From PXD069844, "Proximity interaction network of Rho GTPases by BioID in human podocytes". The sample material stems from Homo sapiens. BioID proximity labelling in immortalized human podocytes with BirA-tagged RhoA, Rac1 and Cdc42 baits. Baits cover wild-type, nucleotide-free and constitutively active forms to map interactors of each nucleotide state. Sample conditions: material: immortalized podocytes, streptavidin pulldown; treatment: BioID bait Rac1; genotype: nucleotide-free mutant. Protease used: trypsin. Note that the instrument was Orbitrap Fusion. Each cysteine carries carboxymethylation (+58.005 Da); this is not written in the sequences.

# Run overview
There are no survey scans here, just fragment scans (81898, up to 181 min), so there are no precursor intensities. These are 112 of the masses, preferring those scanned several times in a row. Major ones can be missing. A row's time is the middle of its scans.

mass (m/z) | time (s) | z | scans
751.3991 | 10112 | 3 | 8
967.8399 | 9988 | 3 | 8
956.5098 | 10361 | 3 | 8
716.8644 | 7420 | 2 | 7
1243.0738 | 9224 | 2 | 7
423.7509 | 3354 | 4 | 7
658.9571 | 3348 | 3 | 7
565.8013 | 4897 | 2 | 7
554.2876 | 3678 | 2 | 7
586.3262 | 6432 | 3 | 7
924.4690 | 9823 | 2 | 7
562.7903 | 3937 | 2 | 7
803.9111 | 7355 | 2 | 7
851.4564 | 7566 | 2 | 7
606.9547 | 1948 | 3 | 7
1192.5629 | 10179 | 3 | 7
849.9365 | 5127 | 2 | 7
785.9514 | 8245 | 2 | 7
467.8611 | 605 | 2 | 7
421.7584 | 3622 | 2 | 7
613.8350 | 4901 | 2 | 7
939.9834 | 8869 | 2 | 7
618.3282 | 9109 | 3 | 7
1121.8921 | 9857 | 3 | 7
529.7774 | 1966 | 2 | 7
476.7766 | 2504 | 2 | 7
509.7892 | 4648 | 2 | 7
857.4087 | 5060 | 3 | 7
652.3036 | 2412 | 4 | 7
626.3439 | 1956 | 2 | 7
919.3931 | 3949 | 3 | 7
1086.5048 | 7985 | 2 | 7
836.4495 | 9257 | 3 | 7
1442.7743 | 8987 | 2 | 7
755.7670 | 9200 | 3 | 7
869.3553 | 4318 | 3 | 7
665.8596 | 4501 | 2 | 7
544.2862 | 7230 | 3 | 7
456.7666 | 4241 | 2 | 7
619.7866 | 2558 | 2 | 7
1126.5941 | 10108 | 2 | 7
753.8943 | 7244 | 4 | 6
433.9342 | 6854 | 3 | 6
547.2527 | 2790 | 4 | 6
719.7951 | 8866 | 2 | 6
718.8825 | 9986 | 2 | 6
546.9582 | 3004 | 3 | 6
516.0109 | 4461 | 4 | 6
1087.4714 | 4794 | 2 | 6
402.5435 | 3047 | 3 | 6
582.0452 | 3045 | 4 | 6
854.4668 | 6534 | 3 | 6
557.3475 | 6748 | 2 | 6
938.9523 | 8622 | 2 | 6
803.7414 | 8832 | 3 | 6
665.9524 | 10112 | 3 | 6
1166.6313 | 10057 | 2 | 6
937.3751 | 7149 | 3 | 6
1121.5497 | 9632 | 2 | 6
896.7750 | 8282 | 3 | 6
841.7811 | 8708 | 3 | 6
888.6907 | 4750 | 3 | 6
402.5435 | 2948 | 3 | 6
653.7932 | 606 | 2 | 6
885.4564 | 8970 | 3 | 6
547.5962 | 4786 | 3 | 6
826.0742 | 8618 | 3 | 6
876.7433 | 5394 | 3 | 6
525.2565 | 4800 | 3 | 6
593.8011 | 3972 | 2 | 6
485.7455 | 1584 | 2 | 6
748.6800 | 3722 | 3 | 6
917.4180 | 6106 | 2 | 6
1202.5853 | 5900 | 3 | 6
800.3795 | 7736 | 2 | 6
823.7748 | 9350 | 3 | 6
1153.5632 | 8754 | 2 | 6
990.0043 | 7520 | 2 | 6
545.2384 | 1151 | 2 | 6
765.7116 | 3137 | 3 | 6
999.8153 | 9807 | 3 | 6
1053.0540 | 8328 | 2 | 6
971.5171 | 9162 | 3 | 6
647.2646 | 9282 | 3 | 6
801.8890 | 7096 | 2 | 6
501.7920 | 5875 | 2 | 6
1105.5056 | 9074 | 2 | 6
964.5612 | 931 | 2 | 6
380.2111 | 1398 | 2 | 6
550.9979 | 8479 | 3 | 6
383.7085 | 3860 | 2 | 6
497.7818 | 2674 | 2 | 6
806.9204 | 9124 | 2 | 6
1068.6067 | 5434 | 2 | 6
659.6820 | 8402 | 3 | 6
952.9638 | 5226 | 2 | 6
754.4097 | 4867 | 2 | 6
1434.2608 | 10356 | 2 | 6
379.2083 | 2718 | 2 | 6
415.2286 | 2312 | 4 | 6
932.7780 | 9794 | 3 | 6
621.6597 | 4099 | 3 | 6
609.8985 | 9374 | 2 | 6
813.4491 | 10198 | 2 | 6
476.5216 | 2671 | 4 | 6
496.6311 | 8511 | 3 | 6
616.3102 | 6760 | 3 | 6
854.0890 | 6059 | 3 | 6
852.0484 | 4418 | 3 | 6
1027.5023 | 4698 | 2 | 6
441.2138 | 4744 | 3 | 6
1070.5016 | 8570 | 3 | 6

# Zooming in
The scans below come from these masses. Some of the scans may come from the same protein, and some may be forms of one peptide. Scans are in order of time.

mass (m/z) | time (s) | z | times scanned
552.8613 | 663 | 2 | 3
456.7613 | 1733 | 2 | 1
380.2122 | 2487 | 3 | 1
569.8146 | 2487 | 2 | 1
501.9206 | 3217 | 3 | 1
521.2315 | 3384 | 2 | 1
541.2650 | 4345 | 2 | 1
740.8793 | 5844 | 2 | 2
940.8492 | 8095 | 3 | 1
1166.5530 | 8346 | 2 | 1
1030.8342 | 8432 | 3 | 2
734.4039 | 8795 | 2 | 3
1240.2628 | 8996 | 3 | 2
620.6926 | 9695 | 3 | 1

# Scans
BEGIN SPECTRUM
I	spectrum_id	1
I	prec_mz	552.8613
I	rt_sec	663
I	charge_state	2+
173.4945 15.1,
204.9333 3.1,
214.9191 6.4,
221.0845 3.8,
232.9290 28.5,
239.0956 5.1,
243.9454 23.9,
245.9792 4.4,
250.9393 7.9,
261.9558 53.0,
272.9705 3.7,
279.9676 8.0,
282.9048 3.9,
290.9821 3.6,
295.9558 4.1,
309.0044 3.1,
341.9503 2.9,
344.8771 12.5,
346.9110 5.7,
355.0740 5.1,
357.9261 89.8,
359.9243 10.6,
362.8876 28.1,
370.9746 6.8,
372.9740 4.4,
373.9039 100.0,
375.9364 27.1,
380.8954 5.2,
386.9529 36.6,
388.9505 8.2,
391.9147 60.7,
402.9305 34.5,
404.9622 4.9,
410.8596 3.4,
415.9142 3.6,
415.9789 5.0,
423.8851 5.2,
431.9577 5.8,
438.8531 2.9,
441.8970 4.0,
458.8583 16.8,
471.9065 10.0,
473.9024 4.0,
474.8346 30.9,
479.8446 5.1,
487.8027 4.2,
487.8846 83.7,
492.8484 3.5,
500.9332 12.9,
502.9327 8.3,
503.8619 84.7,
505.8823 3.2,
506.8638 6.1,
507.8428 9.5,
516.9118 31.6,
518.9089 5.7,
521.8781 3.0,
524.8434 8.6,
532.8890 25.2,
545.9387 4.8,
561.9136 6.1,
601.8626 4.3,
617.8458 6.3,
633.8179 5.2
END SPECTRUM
Identified fragments: -
Proposed sequence: unknown

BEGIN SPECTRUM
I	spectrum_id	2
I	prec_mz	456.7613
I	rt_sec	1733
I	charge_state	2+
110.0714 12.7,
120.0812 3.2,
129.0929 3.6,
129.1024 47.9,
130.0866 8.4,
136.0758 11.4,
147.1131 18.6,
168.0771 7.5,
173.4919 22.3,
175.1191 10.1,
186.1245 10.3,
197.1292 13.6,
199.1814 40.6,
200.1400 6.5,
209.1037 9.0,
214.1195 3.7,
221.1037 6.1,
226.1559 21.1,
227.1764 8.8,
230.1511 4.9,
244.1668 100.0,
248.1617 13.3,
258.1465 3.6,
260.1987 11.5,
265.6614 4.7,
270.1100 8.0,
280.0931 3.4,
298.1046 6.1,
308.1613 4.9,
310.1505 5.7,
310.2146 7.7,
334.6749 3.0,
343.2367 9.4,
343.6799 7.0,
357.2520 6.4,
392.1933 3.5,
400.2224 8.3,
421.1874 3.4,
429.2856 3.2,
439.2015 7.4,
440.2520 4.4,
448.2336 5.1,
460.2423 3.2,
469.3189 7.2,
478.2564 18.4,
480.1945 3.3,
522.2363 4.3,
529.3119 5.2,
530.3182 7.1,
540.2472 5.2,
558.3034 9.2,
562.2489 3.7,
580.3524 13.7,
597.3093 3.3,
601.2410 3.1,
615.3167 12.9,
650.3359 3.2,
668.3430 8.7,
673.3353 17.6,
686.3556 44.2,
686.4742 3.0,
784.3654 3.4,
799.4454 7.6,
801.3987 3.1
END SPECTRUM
Identified fragments: y1 +K = 147.1131, y2 +T = 248.1617, y4 +TE = 478.2564, y5 +H = 615.3167, y5^2 = 308.1613, y6 +A = 686.3556, y6^2 = 343.6799, y7 +I = 799.4454, y7^2 = 400.2224, b2 +II = 227.1764, y1-H2O = 129.1024, y1-NH3 = 130.0866, y2-H2O = 230.1511, y4-H2O = 460.2423, y5-H2O = 597.3093, y6-H2O = 668.3430, y6-H2O^2 = 334.6749, a2 = 199.1814, immonium H = 110.0714
Proposed sequence: IIAHTETK
Confidence: 99%
From: Disco-interacting protein 2 homolog A (DIP2A, Q14689)

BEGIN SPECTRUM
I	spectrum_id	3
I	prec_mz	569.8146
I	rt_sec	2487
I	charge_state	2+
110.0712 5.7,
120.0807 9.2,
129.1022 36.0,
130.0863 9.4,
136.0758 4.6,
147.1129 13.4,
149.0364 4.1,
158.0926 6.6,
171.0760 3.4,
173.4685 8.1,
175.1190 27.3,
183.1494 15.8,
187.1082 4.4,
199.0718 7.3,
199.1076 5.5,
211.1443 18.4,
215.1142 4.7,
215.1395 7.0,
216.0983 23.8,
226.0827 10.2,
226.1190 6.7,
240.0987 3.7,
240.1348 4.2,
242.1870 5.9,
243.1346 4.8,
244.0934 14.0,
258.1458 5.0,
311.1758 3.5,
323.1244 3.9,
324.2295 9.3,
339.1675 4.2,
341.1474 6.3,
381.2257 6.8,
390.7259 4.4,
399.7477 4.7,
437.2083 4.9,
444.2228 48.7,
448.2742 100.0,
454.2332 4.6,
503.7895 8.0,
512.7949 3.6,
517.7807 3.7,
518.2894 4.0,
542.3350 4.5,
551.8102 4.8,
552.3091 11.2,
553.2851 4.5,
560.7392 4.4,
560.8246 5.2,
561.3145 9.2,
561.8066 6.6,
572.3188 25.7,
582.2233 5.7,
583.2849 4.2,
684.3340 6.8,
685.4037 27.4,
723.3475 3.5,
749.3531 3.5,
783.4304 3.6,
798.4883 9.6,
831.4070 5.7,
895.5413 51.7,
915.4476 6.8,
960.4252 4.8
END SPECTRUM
Identified fragments: y1 +R = 175.1190, y4 +PGD = 444.2228, y5 +K = 572.3188, y6 +L = 685.4037, y7 +L = 798.4883, y7^2 = 399.7477, y8 +P = 895.5413, y8^2 = 448.2742, y9^2 +E = 512.7949, b2 +NE = 244.0934, b3 +P = 341.1474, b4 +L = 454.2332, y1-NH3 = 158.0926, y9-H2O^2 = 503.7895, b2-H2O = 226.0827, b4-NH3 = 437.2083, a2 = 216.0983, int. PL-CO = 183.1494, int. PL = 211.1443, int. LK = 242.1870, int. PLL = 324.2295
Proposed sequence: NEPLLKPGDR
Confidence: 99%
From: Disco-interacting protein 2 homolog A (DIP2A, Q14689)

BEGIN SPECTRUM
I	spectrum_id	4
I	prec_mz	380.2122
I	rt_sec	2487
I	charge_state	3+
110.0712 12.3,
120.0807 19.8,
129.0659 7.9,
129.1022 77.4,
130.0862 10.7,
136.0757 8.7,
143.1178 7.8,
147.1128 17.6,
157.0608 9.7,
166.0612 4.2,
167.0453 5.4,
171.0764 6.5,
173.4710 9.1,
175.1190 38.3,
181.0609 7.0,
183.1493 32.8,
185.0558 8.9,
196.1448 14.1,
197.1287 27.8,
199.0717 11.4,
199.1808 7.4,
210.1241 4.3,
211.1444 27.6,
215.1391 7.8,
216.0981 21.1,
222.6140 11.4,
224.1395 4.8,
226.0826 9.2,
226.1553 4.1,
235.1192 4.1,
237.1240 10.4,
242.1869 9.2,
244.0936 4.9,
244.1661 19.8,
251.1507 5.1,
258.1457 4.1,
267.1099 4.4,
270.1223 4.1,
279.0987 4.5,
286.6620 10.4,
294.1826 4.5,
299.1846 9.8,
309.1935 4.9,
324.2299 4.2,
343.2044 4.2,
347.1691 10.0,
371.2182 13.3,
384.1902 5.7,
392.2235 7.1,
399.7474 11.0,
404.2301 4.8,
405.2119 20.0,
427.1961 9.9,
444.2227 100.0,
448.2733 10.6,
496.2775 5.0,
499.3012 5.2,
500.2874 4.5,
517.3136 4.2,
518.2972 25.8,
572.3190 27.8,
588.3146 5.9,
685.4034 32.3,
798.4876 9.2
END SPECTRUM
Same neutral mass as scan 3, in a different charge state and at about the same time. Recurring here: scan 3's b2, y1, y4, y5, y6, y7, y7^2 and y8^2.
Identified fragments: y1 +R = 175.1190, y3 +GD = 347.1691, y4 +P = 444.2227, y4^2 = 222.6140, y5 +K = 572.3190, y5^2 = 286.6620, y6 +L = 685.4034, y6^2 = 343.2044, y7 +L = 798.4876, y7^2 = 399.7474, y8^2 +P = 448.2733, y8^3 = 299.1846, b2 +NE = 244.0936, y4-NH3 = 427.1961, b2-H2O = 226.0826, a2 = 216.0981, int. PLL = 324.2299
Proposed sequence: NEPLLKPGDR
Confidence: 99%
From: Disco-interacting protein 2 homolog A (DIP2A, Q14689)

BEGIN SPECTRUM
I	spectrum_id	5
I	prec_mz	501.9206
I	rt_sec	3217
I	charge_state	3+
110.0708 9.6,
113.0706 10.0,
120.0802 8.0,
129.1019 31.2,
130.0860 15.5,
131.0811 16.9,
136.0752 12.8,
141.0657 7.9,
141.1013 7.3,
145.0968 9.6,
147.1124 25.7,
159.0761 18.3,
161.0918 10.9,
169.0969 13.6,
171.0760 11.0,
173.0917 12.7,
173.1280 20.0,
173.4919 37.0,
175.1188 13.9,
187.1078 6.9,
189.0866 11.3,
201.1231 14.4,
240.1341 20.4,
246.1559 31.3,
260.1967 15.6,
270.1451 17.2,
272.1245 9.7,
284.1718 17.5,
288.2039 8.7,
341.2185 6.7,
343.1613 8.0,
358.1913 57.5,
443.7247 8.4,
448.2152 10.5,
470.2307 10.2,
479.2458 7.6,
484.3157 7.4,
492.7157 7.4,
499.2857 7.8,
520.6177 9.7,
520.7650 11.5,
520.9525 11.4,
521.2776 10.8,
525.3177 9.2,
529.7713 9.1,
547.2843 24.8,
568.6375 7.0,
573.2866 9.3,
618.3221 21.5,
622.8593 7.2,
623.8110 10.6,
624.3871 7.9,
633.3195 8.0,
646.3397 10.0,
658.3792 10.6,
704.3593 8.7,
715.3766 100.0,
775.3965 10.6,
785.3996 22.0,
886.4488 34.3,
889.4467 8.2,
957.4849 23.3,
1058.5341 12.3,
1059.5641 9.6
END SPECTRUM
Identified fragments: y1 +K = 147.1124, y2 +H = 284.1718, y4 +QL = 525.3177, y5 +V = 624.3871, y6 +C = 785.3996, y7 +T = 886.4488, y7^2 = 443.7247, y8 +A = 957.4849, y8^2 = 479.2458, y9 +T = 1058.5341, y9^2 = 529.7713, y10^2 +S = 573.2866, y11^2 +T = 623.8110, b2 +GT = 159.0761, y1-H2O = 129.1019, y1-NH3 = 130.0860, y9-H2O^2 = 520.7650, b2-H2O = 141.0657, b3-H2O = 240.1341, a2 = 131.0811, int. VQL = 341.2185, immonium H = 110.0708
Proposed sequence: GTVTSTATCVQLHK
Confidence: 99%
From: Disco-interacting protein 2 homolog A (DIP2A, Q14689)
Likely co-fragmented peptide: SSLPAVSDAR [z=2] - y1 = 175.1188, y2 = 246.1559, y4 = 448.2152, y5 = 547.2843, y6 = 618.3221, y7 = 715.3766

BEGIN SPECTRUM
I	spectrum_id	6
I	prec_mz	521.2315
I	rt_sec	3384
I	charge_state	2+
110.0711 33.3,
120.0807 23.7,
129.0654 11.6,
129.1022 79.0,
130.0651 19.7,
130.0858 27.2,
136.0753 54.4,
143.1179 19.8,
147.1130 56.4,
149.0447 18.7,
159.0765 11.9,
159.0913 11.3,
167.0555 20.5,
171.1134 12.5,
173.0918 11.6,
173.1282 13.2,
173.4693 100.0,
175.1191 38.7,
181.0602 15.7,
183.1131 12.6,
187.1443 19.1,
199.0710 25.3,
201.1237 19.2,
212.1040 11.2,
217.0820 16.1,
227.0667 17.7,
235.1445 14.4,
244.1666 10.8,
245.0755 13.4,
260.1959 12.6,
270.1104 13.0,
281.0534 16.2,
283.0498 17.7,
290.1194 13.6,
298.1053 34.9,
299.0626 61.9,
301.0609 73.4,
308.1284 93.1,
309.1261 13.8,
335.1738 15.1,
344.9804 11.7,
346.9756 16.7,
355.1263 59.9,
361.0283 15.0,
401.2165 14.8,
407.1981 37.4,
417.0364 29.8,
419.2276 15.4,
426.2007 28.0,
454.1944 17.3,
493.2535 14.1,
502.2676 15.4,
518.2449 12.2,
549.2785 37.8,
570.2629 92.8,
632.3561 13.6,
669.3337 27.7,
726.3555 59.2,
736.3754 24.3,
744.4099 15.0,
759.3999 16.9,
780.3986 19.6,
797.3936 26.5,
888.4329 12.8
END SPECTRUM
Identified fragments: y1 +K = 147.1130, y2 +C = 308.1284, y3 +V = 407.1981, y4 +Y = 570.2629, y5 +V = 669.3337, y5^2 = 335.1738, y6 +G = 726.3555, y7 +A = 797.3936, b2 +ED = 245.0755, y1-H2O = 129.1022, y1-NH3 = 130.0858, y2-H2O = 290.1194, b2-H2O = 227.0667, b3-H2O = 298.1053, b4-H2O = 355.1263, b5-H2O = 454.1944, a2 = 217.0820, immonium Y = 136.0753
Proposed sequence: EDAGVYVCK
Confidence: 99%
From: Fibroblast growth factor receptor-like 1 (FGFRL1, Q8N441)

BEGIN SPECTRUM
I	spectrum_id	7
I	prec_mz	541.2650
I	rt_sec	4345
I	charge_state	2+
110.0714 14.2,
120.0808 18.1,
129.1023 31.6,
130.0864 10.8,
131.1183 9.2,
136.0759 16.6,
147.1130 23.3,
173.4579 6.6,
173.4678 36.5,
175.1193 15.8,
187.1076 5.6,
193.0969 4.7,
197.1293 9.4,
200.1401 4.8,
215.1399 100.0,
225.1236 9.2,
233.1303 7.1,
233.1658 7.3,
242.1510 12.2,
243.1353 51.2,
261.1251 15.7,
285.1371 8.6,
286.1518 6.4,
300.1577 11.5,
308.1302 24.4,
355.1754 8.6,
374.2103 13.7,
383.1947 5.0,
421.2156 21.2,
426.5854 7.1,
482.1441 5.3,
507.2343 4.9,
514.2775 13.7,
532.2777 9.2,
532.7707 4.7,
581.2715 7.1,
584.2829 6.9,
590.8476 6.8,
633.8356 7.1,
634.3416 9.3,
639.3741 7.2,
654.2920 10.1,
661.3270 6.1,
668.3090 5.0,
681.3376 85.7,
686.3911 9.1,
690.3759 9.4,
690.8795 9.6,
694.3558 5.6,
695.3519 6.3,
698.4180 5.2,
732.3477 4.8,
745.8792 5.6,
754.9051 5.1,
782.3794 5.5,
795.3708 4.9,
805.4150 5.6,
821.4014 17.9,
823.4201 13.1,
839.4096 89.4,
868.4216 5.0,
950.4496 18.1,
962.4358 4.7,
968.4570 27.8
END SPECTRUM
Identified fragments: y1 +K = 147.1130, y2 +C = 308.1302, y3 +L = 421.2156, y4 +Y = 584.2829, y5 +P = 681.3376, y6 +T = 782.3794, y7 +G = 839.4096, y8 +E = 968.4570, b2 +LE = 243.1353, b3 +G = 300.1577, b6 +TPY = 661.3270, y1-H2O = 129.1023, y1-NH3 = 130.0864, y7-H2O = 821.4014, y8-H2O = 950.4496, b2-H2O = 225.1236, b4-H2O = 383.1947, a2 = 215.1399, int. PY-CO = 233.1303, int. PY = 261.1251, int. PYL = 374.2103, immonium Y = 136.0759
Proposed sequence: LEGTPYLCK
Confidence: 99%
From: Disco-interacting protein 2 homolog A (DIP2A, Q14689)

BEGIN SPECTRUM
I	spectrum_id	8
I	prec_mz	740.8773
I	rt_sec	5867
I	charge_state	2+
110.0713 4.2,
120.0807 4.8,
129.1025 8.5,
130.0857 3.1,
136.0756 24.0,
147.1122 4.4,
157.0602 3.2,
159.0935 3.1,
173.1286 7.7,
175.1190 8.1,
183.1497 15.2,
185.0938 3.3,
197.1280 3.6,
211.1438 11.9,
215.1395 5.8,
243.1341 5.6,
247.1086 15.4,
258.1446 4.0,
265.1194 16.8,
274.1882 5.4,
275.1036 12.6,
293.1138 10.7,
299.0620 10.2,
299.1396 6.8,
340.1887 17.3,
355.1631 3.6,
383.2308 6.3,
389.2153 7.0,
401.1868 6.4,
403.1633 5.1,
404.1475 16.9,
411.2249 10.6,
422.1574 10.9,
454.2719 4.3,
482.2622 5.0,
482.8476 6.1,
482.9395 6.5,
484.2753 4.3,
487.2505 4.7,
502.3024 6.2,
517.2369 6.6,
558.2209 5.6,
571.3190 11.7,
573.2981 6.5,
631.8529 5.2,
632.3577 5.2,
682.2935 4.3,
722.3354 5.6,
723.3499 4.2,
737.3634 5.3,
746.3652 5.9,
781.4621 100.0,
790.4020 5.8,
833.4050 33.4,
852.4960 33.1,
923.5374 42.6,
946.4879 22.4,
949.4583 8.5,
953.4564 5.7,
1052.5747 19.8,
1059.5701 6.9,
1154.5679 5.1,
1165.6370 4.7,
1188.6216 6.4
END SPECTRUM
Identified fragments: y1 +R = 175.1190, y2 +V = 274.1882, y5 +PAE = 571.3190, y7 +PL = 781.4621, y8 +A = 852.4960, y9 +A = 923.5374, y10 +E = 1052.5747, y11 +L = 1165.6370, y12^2 +P = 631.8529, b5 = 558.2209, b7-H2O = 682.2935, int. PLE = 340.1887, int. PLEA = 411.2249, int. PLEAA = 482.2622, y12^2 isotope = 632.3577
Proposed sequence: GCPLEAAPLPAEVR
Confidence: 99%
From: Disco-interacting protein 2 homolog A (DIP2A, Q14689)
Likely co-fragmented peptide: EYELLSDELNQK [z=2] - y1 = 147.1122, b2 = 293.1138, y3 = 389.2153, b3 = 422.1574, y4 = 502.3024, y6 = 746.3652, y7 = 833.4050, y8 = 946.4879, y9 = 1059.5701

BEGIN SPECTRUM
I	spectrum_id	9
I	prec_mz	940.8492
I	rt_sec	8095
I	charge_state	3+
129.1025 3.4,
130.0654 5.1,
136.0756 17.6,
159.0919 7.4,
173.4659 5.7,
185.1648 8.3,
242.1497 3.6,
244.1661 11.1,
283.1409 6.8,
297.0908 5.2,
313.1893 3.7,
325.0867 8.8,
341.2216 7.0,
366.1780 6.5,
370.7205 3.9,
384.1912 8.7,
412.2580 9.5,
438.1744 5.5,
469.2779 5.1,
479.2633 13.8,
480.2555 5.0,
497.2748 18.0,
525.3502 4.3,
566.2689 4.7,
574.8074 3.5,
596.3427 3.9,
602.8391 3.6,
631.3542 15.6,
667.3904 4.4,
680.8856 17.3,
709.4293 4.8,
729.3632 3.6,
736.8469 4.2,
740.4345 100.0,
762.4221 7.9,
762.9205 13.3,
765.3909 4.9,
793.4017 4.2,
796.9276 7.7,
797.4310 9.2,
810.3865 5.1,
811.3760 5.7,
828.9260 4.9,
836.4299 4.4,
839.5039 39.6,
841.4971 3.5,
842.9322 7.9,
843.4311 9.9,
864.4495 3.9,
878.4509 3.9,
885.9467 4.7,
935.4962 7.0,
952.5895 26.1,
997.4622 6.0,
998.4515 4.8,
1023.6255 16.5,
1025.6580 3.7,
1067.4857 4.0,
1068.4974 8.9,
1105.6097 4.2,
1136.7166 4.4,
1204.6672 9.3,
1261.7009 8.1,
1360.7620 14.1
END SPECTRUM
Identified fragments: y2 +PK = 244.1661, y7 = 740.4345, y7^2 = 370.7205, y8 +V = 839.5039, y9 +L = 952.5895, y10 +A = 1023.6255, y11 +L = 1136.7166, b3 +VLQ = 341.2216, b4 +A = 412.2580, b5 +I = 525.3502, b10 = 1105.6097, b11 +V = 1204.6672, b11^2 = 602.8391, b12 +G = 1261.7009, b12^2 = 631.3542, b13 +V = 1360.7620, b13^2 = 680.8856, b14^2 +Y = 762.4221, b15^2 +C = 842.9322, y1-H2O = 129.1025, y6-H2O^2 = 313.1893, a2 = 185.1648, int. LQ = 242.1497, int. PAN = 283.1409, int. YC-CO = 297.0908, int. YC = 325.0867, int. PANT = 384.1912, int. YCL = 438.1744, int. PANTL = 497.2748, immonium Y = 136.0756, b14^2 isotope = 762.9205, b15^2 isotope = 843.4311
Proposed sequence: VLQAIDSIHQVGVYCLALVPANTLPK
Confidence: 99%
From: Disco-interacting protein 2 homolog A (DIP2A, Q14689) (or a close relative)

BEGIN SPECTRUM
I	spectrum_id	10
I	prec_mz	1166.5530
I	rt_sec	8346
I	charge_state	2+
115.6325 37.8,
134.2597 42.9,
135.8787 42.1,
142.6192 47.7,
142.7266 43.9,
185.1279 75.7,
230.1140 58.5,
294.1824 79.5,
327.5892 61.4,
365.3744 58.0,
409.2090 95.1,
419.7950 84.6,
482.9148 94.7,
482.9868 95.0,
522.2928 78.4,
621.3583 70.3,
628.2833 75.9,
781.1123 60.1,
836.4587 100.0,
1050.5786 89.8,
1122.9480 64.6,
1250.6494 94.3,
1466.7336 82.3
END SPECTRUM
Identified fragments: y2 +FK = 294.1824, y3 +D = 409.2090, y4 +L = 522.2928, y5 +V = 621.3583, y7 +TN = 836.4587, y9 +TL = 1050.5786, y11 +AE = 1250.6494, y13 +SE = 1466.7336, b2 +AL = 185.1279, b6-H2O = 628.2833, int. TQ = 230.1140
Proposed sequence: ALTQACGYSEAETLTNVLDFK
Confidence: 90%
From: Disco-interacting protein 2 homolog A (DIP2A, Q14689)

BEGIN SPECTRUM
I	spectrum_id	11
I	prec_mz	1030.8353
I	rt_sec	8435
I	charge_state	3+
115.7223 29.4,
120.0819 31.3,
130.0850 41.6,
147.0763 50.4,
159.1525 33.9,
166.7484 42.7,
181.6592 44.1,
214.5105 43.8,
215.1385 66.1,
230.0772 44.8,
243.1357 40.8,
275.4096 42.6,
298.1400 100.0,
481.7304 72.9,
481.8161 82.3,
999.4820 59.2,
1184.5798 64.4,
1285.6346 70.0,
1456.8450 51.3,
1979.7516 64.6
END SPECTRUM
Identified fragments: -
Proposed sequence: no peptide assigned

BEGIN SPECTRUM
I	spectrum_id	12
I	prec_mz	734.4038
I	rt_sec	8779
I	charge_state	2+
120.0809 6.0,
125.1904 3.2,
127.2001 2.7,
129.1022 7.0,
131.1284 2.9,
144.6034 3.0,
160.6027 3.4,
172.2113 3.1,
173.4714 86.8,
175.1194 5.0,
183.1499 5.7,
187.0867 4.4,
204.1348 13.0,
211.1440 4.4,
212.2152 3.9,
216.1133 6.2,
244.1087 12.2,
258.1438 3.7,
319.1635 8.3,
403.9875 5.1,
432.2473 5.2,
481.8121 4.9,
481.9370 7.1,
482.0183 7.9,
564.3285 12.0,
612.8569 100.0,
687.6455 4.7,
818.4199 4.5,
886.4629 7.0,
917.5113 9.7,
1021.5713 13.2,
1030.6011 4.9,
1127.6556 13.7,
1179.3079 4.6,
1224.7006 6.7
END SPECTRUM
Identified fragments: y2 +GK = 204.1348, y3 +D = 319.1635, y4 +I = 432.2473, y8 = 917.5113, y9 +L = 1030.6011, y10 +P = 1127.6556, y10^2 = 564.3285, y11 +P = 1224.7006, y11^2 = 612.8569, b2 +GW = 244.1087, y1-H2O = 129.1022, a2 = 216.1133, int. PL-CO = 183.1499, int. PL = 211.1440
Proposed sequence: GWPPLSWLVIDGK
Confidence: 99%
From: Disco-interacting protein 2 homolog A (DIP2A, Q14689)

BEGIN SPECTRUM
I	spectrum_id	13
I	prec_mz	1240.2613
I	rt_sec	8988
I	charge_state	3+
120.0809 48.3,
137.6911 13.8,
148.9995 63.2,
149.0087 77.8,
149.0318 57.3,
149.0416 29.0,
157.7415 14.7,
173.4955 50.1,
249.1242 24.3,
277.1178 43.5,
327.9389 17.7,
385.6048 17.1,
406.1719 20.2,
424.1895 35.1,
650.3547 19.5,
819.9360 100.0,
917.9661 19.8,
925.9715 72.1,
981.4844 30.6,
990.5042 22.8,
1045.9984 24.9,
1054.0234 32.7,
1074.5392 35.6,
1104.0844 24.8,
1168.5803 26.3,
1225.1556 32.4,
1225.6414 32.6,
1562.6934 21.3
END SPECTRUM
Identified fragments: y10 = 1074.5392, y12^2 +PK = 650.3547, y15^2 +PNQ = 819.9360, y17^2 +PD = 925.9715, y19^2 +QQ = 1054.0234, b2 +EF = 277.1178, b3 +F = 424.1895, y18-NH3^2 = 981.4844, b3-H2O = 406.1719, a2 = 249.1242, immonium F = 120.0809
Proposed sequence: EFFVDDFEELLEVQQPDPNQPKPEGSETSVLR
Confidence: 60%
Alternatives: anything else - 40%
From: Disco-interacting protein 2 homolog A (DIP2A, Q14689), if the peptide is right

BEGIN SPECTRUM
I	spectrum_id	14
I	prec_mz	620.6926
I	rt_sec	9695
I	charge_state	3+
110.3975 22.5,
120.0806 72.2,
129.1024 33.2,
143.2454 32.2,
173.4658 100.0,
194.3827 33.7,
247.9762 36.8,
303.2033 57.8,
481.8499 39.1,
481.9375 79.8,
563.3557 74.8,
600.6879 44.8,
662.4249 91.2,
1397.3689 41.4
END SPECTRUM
Identified fragments: y3 +VGK = 303.2033, y5 +FI = 563.3557, y6 +V = 662.4249, y1-H2O = 129.1024, immonium F = 120.0806
Proposed sequence: TGLLGFIGPDNLVFIVGK
Confidence: 60%
Alternatives: anything else - 40%
From: Disco-interacting protein 2 homolog A (DIP2A, Q14689), if the peptide is right

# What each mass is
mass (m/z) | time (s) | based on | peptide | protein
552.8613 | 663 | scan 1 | no label | -
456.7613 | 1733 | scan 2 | IIAHTETK | DIP2A
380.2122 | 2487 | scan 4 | NEPLLKPGDR | DIP2A
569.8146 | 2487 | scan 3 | NEPLLKPGDR | DIP2A
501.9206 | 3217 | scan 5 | GTVTSTATCVQLHK | DIP2A
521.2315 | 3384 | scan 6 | EDAGVYVCK | FGFRL1
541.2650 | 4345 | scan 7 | LEGTPYLCK | DIP2A
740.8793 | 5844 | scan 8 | GCPLEAAPLPAEVR | DIP2A
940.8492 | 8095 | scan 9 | VLQAIDSIHQVGVYCLALVPANTLPK | DIP2A (or a close relative)
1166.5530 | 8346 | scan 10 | ALTQACGYSEAETLTNVLDFK | DIP2A
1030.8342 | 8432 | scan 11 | no label | -
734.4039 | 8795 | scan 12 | GWPPLSWLVIDGK | DIP2A
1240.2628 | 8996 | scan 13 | EFFVDDFEELLEVQQPDPNQPKPEGSETSVLR (uncertain) | DIP2A, if the peptide is right
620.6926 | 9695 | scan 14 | TGLLGFIGPDNLVFIVGK (uncertain) | DIP2A, if the peptide is right

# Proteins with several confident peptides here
- Scans 2, 3, 4, 5, 7, 8, 9, 10 and 12: 8 peptides of Disco-interacting protein 2 homolog A (DIP2A, Q14689). These scans cover residues 5-18, 389-398, 477-489, 538-558, 733-741, 877-902, 1011-1024 and 1371-1378 of its 1571 residues. 1 of the peptides could also come from a close relative. Scans 13 and 14 may belong here too.